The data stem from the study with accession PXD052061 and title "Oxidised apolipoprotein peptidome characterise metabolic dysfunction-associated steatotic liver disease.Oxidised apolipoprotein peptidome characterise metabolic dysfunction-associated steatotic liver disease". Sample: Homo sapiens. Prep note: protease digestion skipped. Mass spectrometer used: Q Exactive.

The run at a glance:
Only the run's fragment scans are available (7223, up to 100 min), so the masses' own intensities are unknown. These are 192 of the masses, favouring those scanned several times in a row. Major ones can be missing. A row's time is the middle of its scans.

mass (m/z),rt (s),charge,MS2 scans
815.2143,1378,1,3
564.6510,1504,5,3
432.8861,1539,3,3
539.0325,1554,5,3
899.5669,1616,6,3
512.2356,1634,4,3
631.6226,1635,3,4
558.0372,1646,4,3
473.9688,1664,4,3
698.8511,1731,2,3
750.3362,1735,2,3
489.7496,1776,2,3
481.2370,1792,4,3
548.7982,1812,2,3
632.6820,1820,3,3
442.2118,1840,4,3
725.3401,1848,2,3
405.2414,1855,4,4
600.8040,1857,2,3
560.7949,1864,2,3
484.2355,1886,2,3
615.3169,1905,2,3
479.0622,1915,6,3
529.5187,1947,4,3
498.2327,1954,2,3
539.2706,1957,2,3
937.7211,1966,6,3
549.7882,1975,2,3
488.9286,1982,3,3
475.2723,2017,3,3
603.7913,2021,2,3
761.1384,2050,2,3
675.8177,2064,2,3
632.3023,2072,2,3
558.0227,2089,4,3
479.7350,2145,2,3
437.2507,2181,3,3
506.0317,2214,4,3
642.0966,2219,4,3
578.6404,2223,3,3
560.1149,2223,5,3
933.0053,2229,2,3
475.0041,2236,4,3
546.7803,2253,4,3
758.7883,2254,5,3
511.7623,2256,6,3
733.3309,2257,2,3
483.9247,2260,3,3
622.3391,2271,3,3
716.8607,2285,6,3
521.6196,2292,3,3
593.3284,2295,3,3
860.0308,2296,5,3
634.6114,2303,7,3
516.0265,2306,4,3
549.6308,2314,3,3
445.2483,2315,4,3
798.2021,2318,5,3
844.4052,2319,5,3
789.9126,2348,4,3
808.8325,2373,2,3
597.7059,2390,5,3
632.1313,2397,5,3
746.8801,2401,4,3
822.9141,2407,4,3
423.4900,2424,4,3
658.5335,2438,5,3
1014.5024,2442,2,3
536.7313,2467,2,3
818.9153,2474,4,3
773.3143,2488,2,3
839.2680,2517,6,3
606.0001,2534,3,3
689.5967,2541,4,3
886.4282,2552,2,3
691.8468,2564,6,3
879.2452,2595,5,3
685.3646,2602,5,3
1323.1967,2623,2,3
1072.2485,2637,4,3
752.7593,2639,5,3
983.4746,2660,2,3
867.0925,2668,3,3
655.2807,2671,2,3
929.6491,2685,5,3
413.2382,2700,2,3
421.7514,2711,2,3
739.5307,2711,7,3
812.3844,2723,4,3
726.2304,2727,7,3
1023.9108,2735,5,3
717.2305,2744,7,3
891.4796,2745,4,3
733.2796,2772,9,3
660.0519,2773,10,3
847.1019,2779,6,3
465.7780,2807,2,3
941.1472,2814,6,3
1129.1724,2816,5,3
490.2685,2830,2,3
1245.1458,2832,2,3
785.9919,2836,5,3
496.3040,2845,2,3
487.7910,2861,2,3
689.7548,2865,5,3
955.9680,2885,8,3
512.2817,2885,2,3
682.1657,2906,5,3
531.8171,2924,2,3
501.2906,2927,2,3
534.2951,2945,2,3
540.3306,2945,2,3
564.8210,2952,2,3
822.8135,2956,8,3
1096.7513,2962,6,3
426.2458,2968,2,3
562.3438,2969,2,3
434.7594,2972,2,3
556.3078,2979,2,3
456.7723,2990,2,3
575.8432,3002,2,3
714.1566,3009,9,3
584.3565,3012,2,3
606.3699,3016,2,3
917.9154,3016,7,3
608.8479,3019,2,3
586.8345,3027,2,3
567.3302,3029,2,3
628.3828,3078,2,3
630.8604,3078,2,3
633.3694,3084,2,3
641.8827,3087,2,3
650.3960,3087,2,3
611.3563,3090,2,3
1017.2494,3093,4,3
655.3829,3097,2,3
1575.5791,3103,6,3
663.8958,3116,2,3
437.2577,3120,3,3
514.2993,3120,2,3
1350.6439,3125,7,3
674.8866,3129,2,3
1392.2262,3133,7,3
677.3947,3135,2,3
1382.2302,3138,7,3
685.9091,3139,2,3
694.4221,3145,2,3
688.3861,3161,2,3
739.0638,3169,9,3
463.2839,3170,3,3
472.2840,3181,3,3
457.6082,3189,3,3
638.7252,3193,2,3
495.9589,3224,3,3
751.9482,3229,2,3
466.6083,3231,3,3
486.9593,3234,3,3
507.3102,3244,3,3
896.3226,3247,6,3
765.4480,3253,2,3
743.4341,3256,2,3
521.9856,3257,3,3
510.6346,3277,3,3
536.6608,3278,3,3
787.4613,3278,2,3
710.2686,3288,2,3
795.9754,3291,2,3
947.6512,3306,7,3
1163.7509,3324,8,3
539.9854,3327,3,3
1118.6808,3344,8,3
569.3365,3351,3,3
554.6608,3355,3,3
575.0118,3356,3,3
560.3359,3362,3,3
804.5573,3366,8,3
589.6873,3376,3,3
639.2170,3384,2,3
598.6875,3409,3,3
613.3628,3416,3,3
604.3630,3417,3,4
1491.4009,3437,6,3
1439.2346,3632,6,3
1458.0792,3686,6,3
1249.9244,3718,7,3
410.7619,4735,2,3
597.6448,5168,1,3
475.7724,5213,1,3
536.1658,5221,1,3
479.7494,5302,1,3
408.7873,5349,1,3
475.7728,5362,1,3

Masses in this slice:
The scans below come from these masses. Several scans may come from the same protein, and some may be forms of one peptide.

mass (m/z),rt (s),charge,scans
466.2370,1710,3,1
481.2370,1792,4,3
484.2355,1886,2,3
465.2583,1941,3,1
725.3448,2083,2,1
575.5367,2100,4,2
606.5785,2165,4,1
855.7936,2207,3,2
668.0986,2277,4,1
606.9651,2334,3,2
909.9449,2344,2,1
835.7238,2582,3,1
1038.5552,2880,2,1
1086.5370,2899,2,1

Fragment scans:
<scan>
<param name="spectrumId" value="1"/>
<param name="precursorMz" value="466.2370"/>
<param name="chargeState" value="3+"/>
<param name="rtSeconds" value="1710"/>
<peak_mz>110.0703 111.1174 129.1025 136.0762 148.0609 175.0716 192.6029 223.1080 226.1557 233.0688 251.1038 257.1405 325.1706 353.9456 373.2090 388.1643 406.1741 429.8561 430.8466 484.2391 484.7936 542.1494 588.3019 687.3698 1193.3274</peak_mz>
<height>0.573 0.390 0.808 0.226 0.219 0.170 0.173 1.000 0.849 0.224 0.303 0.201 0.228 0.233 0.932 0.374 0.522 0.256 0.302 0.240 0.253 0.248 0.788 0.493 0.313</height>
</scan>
Leading candidate: SYSTTAVVTNPKE (prob. 0.90)
Protein: Transthyretin (TTR, P02766)
Marked peaks:
m/z 223.1080: a2+
m/z 373.2090: y3+
m/z 588.3019: y5+
m/z 687.3698: y6+
m/z 251.1038: b2+
m/z 136.0762: imm. Y
m/z 148.0609: y1+

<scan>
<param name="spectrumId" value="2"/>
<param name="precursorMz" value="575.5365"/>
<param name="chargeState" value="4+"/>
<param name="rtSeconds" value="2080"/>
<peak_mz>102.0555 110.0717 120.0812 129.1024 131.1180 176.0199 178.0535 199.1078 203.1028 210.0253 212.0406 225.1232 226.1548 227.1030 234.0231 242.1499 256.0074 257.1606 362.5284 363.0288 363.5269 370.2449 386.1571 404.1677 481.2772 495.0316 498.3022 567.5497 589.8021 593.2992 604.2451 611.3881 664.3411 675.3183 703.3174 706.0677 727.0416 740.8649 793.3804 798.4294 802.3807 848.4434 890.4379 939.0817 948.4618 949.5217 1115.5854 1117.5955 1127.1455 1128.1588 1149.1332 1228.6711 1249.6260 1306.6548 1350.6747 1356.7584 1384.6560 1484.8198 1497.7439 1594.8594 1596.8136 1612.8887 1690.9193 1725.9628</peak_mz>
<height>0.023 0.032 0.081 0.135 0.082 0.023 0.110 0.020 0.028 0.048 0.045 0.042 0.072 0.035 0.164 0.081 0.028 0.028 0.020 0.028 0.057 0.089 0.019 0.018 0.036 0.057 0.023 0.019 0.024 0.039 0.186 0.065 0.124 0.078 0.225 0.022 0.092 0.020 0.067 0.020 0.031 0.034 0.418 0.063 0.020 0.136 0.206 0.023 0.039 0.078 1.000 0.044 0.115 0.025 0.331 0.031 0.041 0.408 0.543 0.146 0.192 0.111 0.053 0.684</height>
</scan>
Leading candidate: HEHAEVVFTANDSGPRRYTI (prob. 0.90)
Protein: Transthyretin (TTR, P02766)
Marked peaks:
m/z 1497.7439: y13+
m/z 1350.6747: y12+
m/z 703.3174: b6+
m/z 1596.8136: y14+
m/z 604.2451: b5+
m/z 949.5217: y8+
m/z 1249.6260: y11+
m/z 120.0812: imm. F
m/z 675.3183: a6+
m/z 848.4434: y15++
m/z 110.0717: imm. H
m/z 802.3807: b7+
m/z 589.8021: y10++
m/z 102.0555: imm. E
m/z 740.8649: y13-NH3++
m/z 386.1571: b3-H2O+
m/z 404.1677: b3+

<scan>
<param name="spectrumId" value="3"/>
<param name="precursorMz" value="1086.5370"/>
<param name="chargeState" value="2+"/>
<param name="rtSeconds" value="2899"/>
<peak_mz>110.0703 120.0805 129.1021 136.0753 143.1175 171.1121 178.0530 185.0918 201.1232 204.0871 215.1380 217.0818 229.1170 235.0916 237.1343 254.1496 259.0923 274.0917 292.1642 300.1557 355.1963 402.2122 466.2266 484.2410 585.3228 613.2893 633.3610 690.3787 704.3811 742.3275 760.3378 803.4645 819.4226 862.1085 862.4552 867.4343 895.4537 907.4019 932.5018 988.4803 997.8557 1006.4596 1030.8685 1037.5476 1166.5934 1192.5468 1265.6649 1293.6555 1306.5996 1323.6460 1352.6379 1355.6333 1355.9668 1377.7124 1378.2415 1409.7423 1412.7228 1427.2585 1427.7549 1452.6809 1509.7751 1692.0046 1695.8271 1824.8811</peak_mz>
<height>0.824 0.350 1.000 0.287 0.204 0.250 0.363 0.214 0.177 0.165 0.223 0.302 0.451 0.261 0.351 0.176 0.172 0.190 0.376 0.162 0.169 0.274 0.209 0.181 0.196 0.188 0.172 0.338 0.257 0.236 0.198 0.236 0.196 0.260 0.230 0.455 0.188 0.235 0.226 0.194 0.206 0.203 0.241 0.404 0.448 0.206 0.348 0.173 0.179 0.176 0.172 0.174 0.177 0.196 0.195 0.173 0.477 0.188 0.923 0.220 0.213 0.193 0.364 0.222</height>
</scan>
Leading candidate: GLTTEEEFVEGIYKVEIDT (prob. 0.99)
Protein: Transthyretin (TTR, P02766)
Marked peaks:
m/z 1412.7228: y12+
m/z 867.4343: y7+
m/z 1166.5934: y10+
m/z 1037.5476: y9+
m/z 1695.8271: b15+
m/z 120.0805: imm. F
m/z 1265.6649: y11+
m/z 217.0818: y2-H2O+
m/z 136.0753: imm. Y
m/z 235.0916: y2+
m/z 704.3811: y6+
m/z 171.1121: b2+
m/z 742.3275: b7-H2O+
m/z 907.4019: b8+
m/z 1824.8811: b16+
m/z 1192.5468: b11+
m/z 143.1175: a2+
m/z 1006.4596: b9+
m/z 760.3378: b7+
m/z 613.2893: b6-H2O+
m/z 484.2410: b5-H2O+
m/z 254.1496: b3-H2O+
m/z 355.1963: b4-H2O+
m/z 300.1557: int EGI

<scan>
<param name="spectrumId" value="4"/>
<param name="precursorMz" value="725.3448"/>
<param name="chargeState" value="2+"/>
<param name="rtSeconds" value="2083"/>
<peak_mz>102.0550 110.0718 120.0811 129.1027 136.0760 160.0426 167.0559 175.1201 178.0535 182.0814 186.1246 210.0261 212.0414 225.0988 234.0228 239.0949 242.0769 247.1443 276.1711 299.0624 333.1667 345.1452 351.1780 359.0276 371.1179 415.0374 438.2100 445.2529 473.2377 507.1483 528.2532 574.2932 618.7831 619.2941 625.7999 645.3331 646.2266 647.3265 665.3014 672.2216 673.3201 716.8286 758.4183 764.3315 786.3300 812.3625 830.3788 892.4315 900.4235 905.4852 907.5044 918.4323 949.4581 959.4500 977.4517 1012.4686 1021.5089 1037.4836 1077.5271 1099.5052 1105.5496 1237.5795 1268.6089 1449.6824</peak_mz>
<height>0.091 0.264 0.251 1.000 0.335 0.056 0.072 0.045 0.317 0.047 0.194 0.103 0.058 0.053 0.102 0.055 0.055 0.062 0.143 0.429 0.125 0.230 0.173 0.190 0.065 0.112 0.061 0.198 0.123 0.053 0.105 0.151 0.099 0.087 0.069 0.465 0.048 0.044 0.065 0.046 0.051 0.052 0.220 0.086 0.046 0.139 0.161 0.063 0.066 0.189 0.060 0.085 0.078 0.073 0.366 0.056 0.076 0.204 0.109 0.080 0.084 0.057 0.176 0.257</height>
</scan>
Leading candidate: NVHSGSTFFKYY (prob. 0.99)
Protein: Inter-alpha-trypsin inhibitor heavy chain H4 (ITIH4, Q14624)
Marked peaks:
m/z 977.4517: b9+
m/z 136.0760: imm. Y
m/z 110.0718: imm. H
m/z 1449.6824: precursor+
m/z 120.0811: imm. F
m/z 345.1452: y2+
m/z 186.1246: a2+
m/z 1268.6089: b11+
m/z 351.1780: b3+
m/z 830.3788: b8+
m/z 812.3625: b8-H2O+
m/z 333.1667: b3-H2O+
m/z 473.2377: y3+
m/z 618.7831: y10++
m/z 1105.5496: b10+
m/z 1099.5052: y9+
m/z 949.4581: a9+
m/z 959.4500: b9-H2O+
m/z 625.7999: b11-H2O++
m/z 665.3014: b7-H2O+
m/z 438.2100: b4+
m/z 1012.4686: y8+
m/z 716.8286: precursor-NH3++
m/z 182.0814: y1+

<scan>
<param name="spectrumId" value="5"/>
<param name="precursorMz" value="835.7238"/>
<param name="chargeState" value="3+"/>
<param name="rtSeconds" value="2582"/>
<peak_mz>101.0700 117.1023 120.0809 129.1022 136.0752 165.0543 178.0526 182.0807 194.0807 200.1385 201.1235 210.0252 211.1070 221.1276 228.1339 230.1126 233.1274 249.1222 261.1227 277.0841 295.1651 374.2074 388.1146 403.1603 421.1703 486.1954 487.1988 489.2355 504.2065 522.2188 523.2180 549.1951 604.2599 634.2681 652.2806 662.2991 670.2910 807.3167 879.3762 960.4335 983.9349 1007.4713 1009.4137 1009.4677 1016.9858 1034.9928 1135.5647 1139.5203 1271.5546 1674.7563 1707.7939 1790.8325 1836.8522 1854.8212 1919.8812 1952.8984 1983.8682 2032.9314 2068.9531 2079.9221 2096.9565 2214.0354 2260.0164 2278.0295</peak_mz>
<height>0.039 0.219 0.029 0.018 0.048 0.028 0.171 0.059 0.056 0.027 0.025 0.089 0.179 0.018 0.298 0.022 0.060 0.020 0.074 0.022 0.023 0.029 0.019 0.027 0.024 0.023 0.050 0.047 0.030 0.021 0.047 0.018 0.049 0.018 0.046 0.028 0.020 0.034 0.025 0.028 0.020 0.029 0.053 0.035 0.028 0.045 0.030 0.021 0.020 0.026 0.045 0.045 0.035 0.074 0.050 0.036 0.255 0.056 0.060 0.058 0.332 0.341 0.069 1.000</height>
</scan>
Leading candidate: VQPYLDDFQKKWQEEM(+15.99)ELY (prob. 0.85)
Protein: Apolipoprotein A-I (APOA1, P02647)
Marked peaks:
m/z 2278.0295: y17+
m/z 2214.0354: y17-CH4SO+
m/z 228.1339: b2+
m/z 211.1070: b2-NH3+
m/z 2260.0164: y17-H2O+
m/z 182.0807: y1+
m/z 604.2599: int PYLDD
m/z 136.0752: imm. Y
m/z 489.2355: int PYLD
m/z 101.0700: imm. Q
m/z 1009.4677: y15++
m/z 374.2074: int PYL
m/z 120.0809: imm. F
m/z 200.1385: a2+
m/z 295.1651: y2+
m/z 1139.5203: y17++
m/z 1271.5546: y9+

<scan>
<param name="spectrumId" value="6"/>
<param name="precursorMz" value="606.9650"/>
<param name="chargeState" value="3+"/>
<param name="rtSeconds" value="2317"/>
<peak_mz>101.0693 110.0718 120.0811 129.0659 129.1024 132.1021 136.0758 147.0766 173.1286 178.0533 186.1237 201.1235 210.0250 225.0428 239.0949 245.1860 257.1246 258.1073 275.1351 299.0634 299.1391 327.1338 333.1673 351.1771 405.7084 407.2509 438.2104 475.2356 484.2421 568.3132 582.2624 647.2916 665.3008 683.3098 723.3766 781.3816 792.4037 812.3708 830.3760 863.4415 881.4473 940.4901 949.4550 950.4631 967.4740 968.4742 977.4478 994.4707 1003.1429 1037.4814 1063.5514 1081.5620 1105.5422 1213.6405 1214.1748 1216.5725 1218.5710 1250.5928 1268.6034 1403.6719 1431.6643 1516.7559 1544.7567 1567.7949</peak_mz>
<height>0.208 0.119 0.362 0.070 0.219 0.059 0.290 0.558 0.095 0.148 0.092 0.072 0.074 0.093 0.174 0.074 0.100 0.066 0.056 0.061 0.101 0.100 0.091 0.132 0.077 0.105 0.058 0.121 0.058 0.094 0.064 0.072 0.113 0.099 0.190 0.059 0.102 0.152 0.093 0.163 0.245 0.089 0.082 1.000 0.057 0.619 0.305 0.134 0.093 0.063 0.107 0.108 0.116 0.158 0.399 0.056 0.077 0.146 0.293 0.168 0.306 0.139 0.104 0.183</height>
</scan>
Against scan 4, the neutral mass is about 369.20 Da heavier. Shared peaks include scan 4's b3+, b4+, b8+, b9+, b10+ and b11+.
Leading candidate: NVHSGSTFFKYYLQGA (prob. 0.99)
Protein: Inter-alpha-trypsin inhibitor heavy chain H4 (ITIH4, Q14624)
Marked peaks:
m/z 147.0766: y2+
m/z 120.0811: imm. F
m/z 1431.6643: b12+
m/z 977.4478: b9+
m/z 1268.6034: b11+
m/z 136.0758: imm. Y
m/z 101.0693: imm. Q
m/z 1403.6719: a12+
m/z 812.3708: b8-H2O+
m/z 1250.5928: b11-H2O+
m/z 1516.7559: a13+
m/z 351.1771: b3+
m/z 110.0718: imm. H
m/z 1105.5422: b10+
m/z 665.3008: b7-H2O+
m/z 1544.7567: b13+
m/z 257.1246: y3-H2O+
m/z 683.3098: b7+
m/z 568.3132: int KYYL
m/z 830.3760: b8+
m/z 186.1237: a2+
m/z 333.1673: b3-H2O+
m/z 949.4550: a9+
m/z 129.0659: y2-H2O+
m/z 258.1073: y3-NH3+
m/z 582.2624: b6+
m/z 438.2104: b4+
m/z 275.1351: y3+

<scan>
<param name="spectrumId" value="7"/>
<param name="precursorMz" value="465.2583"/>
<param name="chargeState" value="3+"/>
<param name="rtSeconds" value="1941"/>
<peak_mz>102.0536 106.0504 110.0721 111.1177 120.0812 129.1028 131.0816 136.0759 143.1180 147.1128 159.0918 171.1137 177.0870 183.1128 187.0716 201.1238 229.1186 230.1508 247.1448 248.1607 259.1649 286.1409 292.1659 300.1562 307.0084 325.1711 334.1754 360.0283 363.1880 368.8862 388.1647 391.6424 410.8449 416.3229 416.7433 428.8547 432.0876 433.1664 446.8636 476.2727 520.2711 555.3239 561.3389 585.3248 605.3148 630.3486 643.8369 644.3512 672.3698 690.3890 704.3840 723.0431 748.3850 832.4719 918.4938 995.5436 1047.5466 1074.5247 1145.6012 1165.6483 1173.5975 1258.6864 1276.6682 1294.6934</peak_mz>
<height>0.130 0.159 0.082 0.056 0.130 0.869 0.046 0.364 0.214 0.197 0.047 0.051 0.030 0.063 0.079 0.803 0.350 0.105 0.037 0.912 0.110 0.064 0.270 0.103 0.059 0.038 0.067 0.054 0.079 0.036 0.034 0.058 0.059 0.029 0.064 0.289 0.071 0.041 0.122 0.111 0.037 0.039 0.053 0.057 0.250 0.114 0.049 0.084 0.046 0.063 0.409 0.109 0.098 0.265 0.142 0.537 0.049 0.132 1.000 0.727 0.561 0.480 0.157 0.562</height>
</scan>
Leading candidate: VEGIYKVEIDTK (prob. 0.90) or VEGLYKVELDTK (prob. 0.10)
Protein: Transthyretin (TTR, P02766)
Marked peaks, assuming the first:
m/z 248.1607: y2+
m/z 129.1028: y1-H2O+
m/z 201.1238: a2+
m/z 1165.6483: y10+
m/z 1294.6934: y11+
m/z 995.5436: y8+
m/z 704.3840: y6+
m/z 136.0759: imm. Y
m/z 229.1186: b2+
m/z 292.1659: int YK
m/z 832.4719: y7+
m/z 605.3148: y5+
m/z 143.1180: int GI-CO
m/z 147.1128: y1+
m/z 918.4938: b8+
m/z 102.0536: imm. E
m/z 476.2727: y4+
m/z 230.1508: y2-H2O+
m/z 300.1562: int EGI
m/z 187.0716: int EG
m/z 363.1880: y3+
m/z 334.1754: int GIY
m/z 286.1409: b3+
m/z 416.7433: y7++
m/z 690.3890: b6+
m/z 171.1137: int GI
m/z 672.3698: b6-H2O+

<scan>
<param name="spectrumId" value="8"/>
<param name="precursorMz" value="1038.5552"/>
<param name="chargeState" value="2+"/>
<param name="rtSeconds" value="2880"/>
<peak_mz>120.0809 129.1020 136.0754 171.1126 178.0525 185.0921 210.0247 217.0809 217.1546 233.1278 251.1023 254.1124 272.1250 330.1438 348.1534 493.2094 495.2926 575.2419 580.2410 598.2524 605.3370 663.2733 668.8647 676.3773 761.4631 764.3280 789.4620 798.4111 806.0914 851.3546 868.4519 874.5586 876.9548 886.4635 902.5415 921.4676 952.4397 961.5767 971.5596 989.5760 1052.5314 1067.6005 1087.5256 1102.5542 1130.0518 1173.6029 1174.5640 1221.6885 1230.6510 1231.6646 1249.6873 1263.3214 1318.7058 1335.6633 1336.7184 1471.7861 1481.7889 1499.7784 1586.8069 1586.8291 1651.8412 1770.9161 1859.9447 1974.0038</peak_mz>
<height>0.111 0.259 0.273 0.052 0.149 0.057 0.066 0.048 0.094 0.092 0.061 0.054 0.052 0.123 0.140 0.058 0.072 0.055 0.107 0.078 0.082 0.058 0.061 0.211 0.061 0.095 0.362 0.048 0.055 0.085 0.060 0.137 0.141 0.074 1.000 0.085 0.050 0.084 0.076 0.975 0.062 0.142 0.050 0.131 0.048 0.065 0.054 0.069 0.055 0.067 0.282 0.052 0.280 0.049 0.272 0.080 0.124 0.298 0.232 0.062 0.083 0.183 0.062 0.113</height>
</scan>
Leading candidate: RYTIAALLSPYSYSTTAVV (prob. 0.99)
Protein: Transthyretin (TTR, P02766)
Marked peaks:
m/z 902.5415: b8+
m/z 989.5760: b9+
m/z 789.4620: b7+
m/z 1499.7784: b13+
m/z 1249.6873: b11+
m/z 1318.7058: b12-H2O+
m/z 136.0754: imm. Y
m/z 1336.7184: b12+
m/z 676.3773: b6+
m/z 1770.9161: b16-H2O+
m/z 348.1534: int SPY
m/z 1481.7889: b13-H2O+
m/z 330.1438: int SPY-H2O
m/z 217.1546: y2+
m/z 921.4676: b17-H2O++
m/z 961.5767: a9+
m/z 605.3370: b5+
m/z 1471.7861: y14+
m/z 598.2524: int PYSYS
m/z 971.5596: b9-H2O+
m/z 495.2926: b9++
m/z 1221.6885: a11+
m/z 1231.6646: b11-H2O+
m/z 1586.8291: b14+
m/z 1859.9447: b17+
m/z 761.4631: a7+
m/z 251.1023: int YS
m/z 668.8647: b12++
m/z 185.0921: int SP
m/z 1174.5640: y11+
m/z 171.1126: int AV
m/z 1087.5256: y10+

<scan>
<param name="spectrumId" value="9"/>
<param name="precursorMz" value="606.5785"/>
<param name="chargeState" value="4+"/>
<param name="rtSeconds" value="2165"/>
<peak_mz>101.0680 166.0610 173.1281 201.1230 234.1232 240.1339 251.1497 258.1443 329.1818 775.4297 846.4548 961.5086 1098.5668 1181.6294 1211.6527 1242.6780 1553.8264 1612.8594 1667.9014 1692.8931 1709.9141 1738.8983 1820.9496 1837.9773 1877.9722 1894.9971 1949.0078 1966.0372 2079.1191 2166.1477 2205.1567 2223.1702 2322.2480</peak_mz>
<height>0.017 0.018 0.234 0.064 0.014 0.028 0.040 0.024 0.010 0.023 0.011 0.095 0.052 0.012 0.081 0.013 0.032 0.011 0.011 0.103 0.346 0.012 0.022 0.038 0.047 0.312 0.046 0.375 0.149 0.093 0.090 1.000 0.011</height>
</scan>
Leading candidate: TVGSLAGQPLQERAQAWGERLR (prob. 0.90)
Protein: Apolipoprotein E (APOE, P02649)
Marked peaks:
m/z 2223.1702: y20+
m/z 1966.0372: y17+
m/z 1709.9141: y14+
m/z 1894.9971: y16+
m/z 173.1281: a2+
m/z 2079.1191: y18+
m/z 1692.8931: y14-NH3+
m/z 2166.1477: y19+
m/z 2205.1567: y20-H2O+
m/z 201.1230: b2+
m/z 1877.9722: y16-NH3+
m/z 1949.0078: y17-NH3+
m/z 1837.9773: y15+
m/z 240.1339: b3-H2O+
m/z 258.1443: b3+
m/z 1820.9496: y15-NH3+
m/z 1242.6780: y10+
m/z 1612.8594: y13+
m/z 2322.2480: y21+
m/z 846.4548: y14-H2O++
m/z 329.1818: int GSLA

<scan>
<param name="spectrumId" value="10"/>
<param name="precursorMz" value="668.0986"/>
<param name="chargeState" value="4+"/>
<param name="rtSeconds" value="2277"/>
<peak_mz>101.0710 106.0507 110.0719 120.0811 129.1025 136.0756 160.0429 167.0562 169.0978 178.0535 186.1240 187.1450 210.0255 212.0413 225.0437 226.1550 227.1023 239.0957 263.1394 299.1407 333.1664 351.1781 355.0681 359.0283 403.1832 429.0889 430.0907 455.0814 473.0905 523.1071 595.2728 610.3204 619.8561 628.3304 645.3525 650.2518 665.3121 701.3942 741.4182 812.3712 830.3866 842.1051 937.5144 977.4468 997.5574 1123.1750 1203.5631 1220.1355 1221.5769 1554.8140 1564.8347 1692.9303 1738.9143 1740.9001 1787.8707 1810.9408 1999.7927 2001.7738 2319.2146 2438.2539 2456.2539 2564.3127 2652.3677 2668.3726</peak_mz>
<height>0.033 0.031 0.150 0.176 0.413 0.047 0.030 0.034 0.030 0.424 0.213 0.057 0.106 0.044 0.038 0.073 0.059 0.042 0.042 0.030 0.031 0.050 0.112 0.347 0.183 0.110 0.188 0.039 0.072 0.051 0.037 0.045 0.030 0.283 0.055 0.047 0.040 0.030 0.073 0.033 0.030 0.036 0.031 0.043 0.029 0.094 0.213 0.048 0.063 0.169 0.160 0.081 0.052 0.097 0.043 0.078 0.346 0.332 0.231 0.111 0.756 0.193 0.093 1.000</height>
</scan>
Compared with scan 6, this peptide measures about 850.49 Da heavier. The peaks in common include that scan's b3+, b8+ and b9+. Shifted by that mass: scan 6's y2+ to 997.5574 (y10+ here).
Leading candidate: NVHSGSTFFKYYLQGAKIPKPEAS (prob. 0.99)
Protein: Inter-alpha-trypsin inhibitor heavy chain H4 (ITIH4, Q14624)
Marked peaks:
m/z 2456.2539: y22+
m/z 628.3304: y6+
m/z 2319.2146: y21+
m/z 186.1240: a2+
m/z 2564.3127: b23+
m/z 403.1832: y4+
m/z 120.0811: imm. F
m/z 1564.8347: y14+
m/z 110.0719: imm. H
m/z 2438.2539: y22-H2O+
m/z 1692.9303: y15+
m/z 741.4182: y7+
m/z 351.1781: b3+
m/z 1220.1355: y22-NH3++
m/z 136.0756: imm. Y
m/z 610.3204: y6-H2O+
m/z 977.4468: b9+
m/z 665.3121: b7-H2O+
m/z 812.3712: b8-H2O+
m/z 101.0710: imm. Q
m/z 333.1664: b3-H2O+
m/z 106.0507: y1+
m/z 701.3942: y13++
m/z 619.8561: y12++
m/z 830.3866: b8+
m/z 997.5574: y10+

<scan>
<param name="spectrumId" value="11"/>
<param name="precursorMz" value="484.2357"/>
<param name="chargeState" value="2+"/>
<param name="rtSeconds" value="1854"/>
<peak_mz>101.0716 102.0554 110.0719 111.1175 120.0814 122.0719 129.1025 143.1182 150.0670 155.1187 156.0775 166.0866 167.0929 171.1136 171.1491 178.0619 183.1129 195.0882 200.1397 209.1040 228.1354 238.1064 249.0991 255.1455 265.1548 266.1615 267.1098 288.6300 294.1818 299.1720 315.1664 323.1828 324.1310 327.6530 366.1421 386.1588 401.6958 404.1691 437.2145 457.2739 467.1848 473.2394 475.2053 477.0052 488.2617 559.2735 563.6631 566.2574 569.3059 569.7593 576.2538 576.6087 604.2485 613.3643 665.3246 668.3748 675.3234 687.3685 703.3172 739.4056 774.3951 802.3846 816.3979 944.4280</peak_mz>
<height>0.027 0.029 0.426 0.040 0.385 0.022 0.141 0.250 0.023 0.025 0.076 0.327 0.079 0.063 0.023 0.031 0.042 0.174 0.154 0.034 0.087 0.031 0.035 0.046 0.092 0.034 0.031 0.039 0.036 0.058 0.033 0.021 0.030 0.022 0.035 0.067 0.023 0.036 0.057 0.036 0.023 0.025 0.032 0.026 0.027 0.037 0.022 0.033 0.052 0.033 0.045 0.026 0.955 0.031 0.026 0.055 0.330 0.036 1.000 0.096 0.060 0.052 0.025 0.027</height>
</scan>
Compared with scan 2, the neutral mass is about 1331.66 Da lighter. Shared peaks include scan 2's b3+, b5+, b6+ and b7+. Moved by the same mass: scan 2's y13+ to 166.0866 (y1+ here), y14+ to 265.1548 (y2+ here).
Leading candidate: HEHAEVVF (prob. 0.90)
Protein: Transthyretin (TTR, P02766)
Marked peaks:
m/z 703.3172: b6+
m/z 604.2485: b5+
m/z 110.0719: imm. H
m/z 120.0814: imm. F
m/z 675.3234: a6+
m/z 166.0866: y1+
m/z 265.1548: y2+
m/z 386.1588: b3-H2O+
m/z 774.3951: a7+
m/z 437.2145: int HAEV
m/z 802.3846: b7+
m/z 576.2538: a5+
m/z 404.1691: b3+
m/z 249.0991: b2-H2O+
m/z 209.1040: int HA
m/z 475.2053: b4+
m/z 238.1064: b4++
m/z 267.1098: b2+
m/z 102.0554: imm. E
m/z 401.6958: b7++

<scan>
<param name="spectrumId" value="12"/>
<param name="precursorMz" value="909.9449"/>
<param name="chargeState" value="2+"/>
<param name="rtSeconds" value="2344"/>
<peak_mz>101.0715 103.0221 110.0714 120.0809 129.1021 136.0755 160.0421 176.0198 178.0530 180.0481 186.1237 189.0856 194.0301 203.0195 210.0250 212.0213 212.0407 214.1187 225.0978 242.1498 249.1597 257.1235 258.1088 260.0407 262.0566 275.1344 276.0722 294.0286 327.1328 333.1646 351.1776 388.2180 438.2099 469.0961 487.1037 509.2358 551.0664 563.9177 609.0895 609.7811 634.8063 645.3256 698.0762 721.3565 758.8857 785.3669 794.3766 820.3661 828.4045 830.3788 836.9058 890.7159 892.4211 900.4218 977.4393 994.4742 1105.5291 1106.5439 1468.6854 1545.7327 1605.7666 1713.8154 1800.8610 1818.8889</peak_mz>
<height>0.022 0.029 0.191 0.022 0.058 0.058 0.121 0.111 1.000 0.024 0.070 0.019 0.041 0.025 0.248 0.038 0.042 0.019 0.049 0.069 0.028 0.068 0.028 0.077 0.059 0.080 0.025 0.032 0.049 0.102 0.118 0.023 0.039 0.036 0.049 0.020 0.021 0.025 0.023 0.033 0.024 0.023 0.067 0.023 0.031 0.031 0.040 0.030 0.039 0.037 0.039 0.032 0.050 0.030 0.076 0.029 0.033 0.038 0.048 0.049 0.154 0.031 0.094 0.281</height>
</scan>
The same neutral mass as scan 6, at another charge and at about the same time. Recurring here: that scan's b3+, b4+, b8+, b9+, b10+ and y3+.
Leading candidate: NVHSGSTFFKYYLQGA (prob. 0.99)
Protein: Inter-alpha-trypsin inhibitor heavy chain H4 (ITIH4, Q14624)
Marked peaks:
m/z 1818.8889: precursor+
m/z 110.0714: imm. H
m/z 1605.7666: y14+
m/z 351.1776: b3+
m/z 333.1646: b3-H2O+
m/z 275.1344: y3+
m/z 977.4393: b9+
m/z 186.1237: a2+
m/z 257.1235: y3-H2O+
m/z 136.0755: imm. Y
m/z 794.3766: y14-H2O++
m/z 438.2099: b4+
m/z 836.9058: b14++
m/z 828.4045: b14-NH3++
m/z 830.3788: b8+
m/z 1105.5291: b10+
m/z 258.1088: y3-NH3+
m/z 634.8063: b11++
m/z 388.2180: y4+
m/z 120.0809: imm. F
m/z 101.0715: imm. Q
m/z 214.1187: b2+

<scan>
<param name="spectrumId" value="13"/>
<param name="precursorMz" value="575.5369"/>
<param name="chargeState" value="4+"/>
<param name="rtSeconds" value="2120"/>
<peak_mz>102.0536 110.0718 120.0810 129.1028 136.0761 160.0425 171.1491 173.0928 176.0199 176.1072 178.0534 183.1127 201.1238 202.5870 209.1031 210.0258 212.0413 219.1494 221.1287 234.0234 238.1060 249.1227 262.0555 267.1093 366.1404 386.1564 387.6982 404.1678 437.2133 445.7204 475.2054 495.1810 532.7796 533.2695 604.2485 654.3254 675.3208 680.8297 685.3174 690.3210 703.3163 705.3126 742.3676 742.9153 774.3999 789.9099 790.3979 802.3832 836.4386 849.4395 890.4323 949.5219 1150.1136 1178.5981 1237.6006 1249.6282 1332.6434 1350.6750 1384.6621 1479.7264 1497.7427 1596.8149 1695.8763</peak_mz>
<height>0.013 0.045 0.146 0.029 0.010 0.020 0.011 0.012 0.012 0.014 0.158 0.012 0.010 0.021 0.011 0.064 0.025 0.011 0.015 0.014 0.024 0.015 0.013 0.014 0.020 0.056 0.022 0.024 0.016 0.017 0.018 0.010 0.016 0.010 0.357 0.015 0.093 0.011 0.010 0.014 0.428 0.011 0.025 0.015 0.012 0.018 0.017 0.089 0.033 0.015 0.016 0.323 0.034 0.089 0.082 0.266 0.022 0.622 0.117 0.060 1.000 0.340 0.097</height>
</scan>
The same precursor as scan 2. Recurring here: scan 2's b5+, b6+, b7+, y8+, y11+, y12+, y13+ and y14+.
Leading candidate: HEHAEVVFTANDSGPRRYTI (prob. 0.99)
Protein: Transthyretin (TTR, P02766)
Marked peaks:
m/z 1497.7427: y13+
m/z 1350.6750: y12+
m/z 703.3163: b6+
m/z 604.2485: b5+
m/z 1596.8149: y14+
m/z 949.5219: y8+
m/z 1249.6282: y11+
m/z 120.0810: imm. F
m/z 1695.8763: y15+
m/z 675.3208: a6+
m/z 1178.5981: y10+
m/z 802.3832: b7+
m/z 1479.7264: y13-H2O+
m/z 386.1564: b3-H2O+
m/z 110.0718: imm. H
m/z 404.1678: b3+
m/z 238.1060: b4++
m/z 202.5870: b3++
m/z 475.2054: b4+
m/z 789.9099: y14-H2O++
m/z 790.3979: y14-NH3++
m/z 532.7796: y9++
m/z 437.2133: int HAEV
m/z 221.1287: int FT-CO
m/z 249.1227: int FT
m/z 267.1093: b2+
m/z 102.0536: imm. E
m/z 173.0928: int TA
m/z 209.1031: int HA
m/z 136.0761: imm. Y

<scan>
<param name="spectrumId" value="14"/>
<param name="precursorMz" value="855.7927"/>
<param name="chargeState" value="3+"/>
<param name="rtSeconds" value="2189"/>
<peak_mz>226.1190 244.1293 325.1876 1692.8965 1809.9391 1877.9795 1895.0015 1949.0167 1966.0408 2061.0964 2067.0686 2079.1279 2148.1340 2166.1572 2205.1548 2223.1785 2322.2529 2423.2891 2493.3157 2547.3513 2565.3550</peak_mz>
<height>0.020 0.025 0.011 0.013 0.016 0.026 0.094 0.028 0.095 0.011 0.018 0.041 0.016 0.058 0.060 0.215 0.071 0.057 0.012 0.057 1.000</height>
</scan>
Against scan 9, the neutral mass is about 142.07 Da heavier. Shared peaks include scan 9's y16+, y17+, y18+, y19+, y20+ and y21+.
Leading candidate: AATVGSLAGQPLQERAQAWGERLR (prob. 0.90)
Protein: Apolipoprotein E (APOE, P02649)
Marked peaks:
m/z 2565.3550: precursor+
m/z 2223.1785: y20+
m/z 1966.0408: y17+
m/z 1895.0015: y16+
m/z 2322.2529: y21+
m/z 2205.1548: y20-H2O+
m/z 2166.1572: y19+
m/z 2423.2891: y22+
m/z 2079.1279: y18+
m/z 1949.0167: y17-NH3+
m/z 1877.9795: y16-NH3+
m/z 244.1293: b3+
m/z 226.1190: b3-H2O+
m/z 2148.1340: y19-H2O+
m/z 1692.8965: y14-NH3+
m/z 2061.0964: y18-H2O+
m/z 325.1876: b4-H2O+

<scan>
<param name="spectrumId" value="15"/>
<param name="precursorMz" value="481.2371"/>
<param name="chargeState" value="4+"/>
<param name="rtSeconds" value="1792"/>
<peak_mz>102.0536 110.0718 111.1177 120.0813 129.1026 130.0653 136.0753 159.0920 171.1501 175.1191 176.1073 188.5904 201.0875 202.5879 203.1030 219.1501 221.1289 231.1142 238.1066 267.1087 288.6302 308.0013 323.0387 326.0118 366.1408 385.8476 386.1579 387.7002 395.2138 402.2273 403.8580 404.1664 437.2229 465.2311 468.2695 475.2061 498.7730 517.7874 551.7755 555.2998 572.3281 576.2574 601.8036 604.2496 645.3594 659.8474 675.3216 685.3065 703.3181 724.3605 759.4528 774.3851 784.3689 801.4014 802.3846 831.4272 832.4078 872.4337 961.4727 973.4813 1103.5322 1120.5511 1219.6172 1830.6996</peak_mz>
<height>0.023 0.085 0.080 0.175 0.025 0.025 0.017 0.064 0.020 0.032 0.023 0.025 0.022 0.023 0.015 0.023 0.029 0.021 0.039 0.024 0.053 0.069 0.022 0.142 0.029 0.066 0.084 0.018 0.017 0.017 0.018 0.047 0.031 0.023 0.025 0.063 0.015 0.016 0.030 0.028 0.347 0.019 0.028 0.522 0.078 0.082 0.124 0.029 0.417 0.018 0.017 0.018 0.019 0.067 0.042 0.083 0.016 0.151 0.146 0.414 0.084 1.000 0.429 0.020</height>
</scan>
Relative to scan 2, this peptide measures about 377.20 Da lighter. Shared peaks include scan 2's b3+, b5+, b6+ and b7+. Shifted by that mass: that scan's y8+ to 572.3281 (y5+ here), y11+ to 872.4337 (y8+ here), y12+ to 973.4813 (y9+ here), y13+ to 1120.5511 (y10+ here), y14+ to 1219.6172 (y11+ here).
Leading candidate: HEHAEVVFTANDSGPRR (prob. 0.99)
Protein: Transthyretin (TTR, P02766)
Marked peaks:
m/z 1120.5511: y10+
m/z 604.2496: b5+
m/z 1219.6172: y11+
m/z 703.3181: b6+
m/z 973.4813: y9+
m/z 572.3281: y5+
m/z 120.0813: imm. F
m/z 872.4337: y8+
m/z 961.4727: precursor++
m/z 675.3216: a6+
m/z 110.0718: imm. H
m/z 386.1579: b3-H2O+
m/z 1103.5322: b10-H2O+
m/z 659.8474: y12++
m/z 801.4014: y7+
m/z 475.2061: b4+
m/z 404.1664: b3+
m/z 802.3846: b7+
m/z 238.1066: b4++
m/z 175.1191: y1+
m/z 551.7755: y10-H2O++
m/z 685.3065: b6-H2O+
m/z 555.2998: y5-NH3+
m/z 601.8036: y11-NH3++
m/z 468.2695: y4-NH3+
m/z 267.1087: b2+
m/z 202.5879: b3++
m/z 102.0536: imm. E
m/z 201.0875: int AE
m/z 576.2574: a5+
m/z 784.3689: b7-H2O+
m/z 774.3851: a7+

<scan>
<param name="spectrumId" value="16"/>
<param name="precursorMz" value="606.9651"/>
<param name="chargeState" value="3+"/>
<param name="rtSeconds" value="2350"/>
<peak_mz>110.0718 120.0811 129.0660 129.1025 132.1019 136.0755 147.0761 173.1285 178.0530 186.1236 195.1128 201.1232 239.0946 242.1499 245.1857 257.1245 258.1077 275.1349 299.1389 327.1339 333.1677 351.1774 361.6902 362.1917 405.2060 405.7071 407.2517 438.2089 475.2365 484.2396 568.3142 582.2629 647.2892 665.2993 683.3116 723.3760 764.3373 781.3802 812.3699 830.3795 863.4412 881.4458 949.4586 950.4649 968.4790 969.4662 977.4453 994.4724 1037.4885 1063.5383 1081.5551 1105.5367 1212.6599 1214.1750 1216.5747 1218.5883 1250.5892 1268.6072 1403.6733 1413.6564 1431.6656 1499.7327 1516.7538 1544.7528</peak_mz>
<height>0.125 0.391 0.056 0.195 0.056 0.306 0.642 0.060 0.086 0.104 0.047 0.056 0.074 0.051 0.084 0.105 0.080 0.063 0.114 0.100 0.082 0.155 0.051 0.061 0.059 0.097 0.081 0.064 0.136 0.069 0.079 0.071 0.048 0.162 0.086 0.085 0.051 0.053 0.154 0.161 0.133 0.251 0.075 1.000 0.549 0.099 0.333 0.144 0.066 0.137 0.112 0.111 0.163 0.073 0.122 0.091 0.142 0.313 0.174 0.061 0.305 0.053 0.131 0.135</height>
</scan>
The same precursor as scan 6. The peaks in common include scan 6's b8+, b9+, b10+, b11+, b12+, b13+, y2+ and y3+.
Leading candidate: NVHSGSTFFKYYLQGA (prob. 0.99)
Protein: Inter-alpha-trypsin inhibitor heavy chain H4 (ITIH4, Q14624)
Marked peaks:
m/z 147.0761: y2+
m/z 120.0811: imm. F
m/z 977.4453: b9+
m/z 1268.6072: b11+
m/z 136.0755: imm. Y
m/z 1431.6656: b12+
m/z 1403.6733: a12+
m/z 665.2993: b7-H2O+
m/z 830.3795: b8+
m/z 351.1774: b3+
m/z 812.3699: b8-H2O+
m/z 1250.5892: b11-H2O+
m/z 1544.7528: b13+
m/z 1516.7538: a13+
m/z 110.0718: imm. H
m/z 299.1389: int YY-CO
m/z 1105.5367: b10+
m/z 257.1245: y3-H2O+
m/z 186.1236: a2+
m/z 327.1339: int YY
m/z 683.3116: b7+
m/z 333.1677: b3-H2O+
m/z 258.1077: y3-NH3+
m/z 568.3142: int KYYL
m/z 949.4586: a9+
m/z 582.2629: b6+
m/z 438.2089: b4+
m/z 275.1349: y3+
m/z 1413.6564: b12-H2O+
m/z 129.0660: y2-H2O+
m/z 242.1499: int LQ

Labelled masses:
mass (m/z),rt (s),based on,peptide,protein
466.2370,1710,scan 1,SYSTTAVVTNPKE,TTR
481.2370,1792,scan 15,HEHAEVVFTANDSGPRR,TTR
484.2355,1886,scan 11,HEHAEVVF,TTR
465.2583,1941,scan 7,VEGIYKVEIDTK,TTR
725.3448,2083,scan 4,NVHSGSTFFKYY,ITIH4
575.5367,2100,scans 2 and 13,HEHAEVVFTANDSGPRRYTI,TTR
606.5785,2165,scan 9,TVGSLAGQPLQERAQAWGERLR,APOE
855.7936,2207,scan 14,AATVGSLAGQPLQERAQAWGERLR,APOE
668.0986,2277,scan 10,NVHSGSTFFKYYLQGAKIPKPEAS,ITIH4
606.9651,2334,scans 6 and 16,NVHSGSTFFKYYLQGA,ITIH4
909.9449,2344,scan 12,NVHSGSTFFKYYLQGA,ITIH4
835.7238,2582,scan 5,VQPYLDDFQKKWQEEM(+15.99)ELY,APOA1
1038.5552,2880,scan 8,RYTIAALLSPYSYSTTAVV,TTR
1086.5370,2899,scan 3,GLTTEEEFVEGIYKVEIDT,TTR

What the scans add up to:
- Scans 1, 2, 3, 7, 8, 11, 13 and 15: 7 peptides of Transthyretin (TTR, P02766). These scans cover residues 77-96 and 108-147 of its 147 residues.
- Scans 4, 6, 10, 12 and 16: 3 peptides of Inter-alpha-trypsin inhibitor heavy chain H4 (ITIH4, Q14624). These scans cover residues 617-640 of its 930 residues.
- Scans 9 and 14: 2 peptides of Apolipoprotein E (APOE, P02649). These scans cover residues 210-233 of its 317 residues.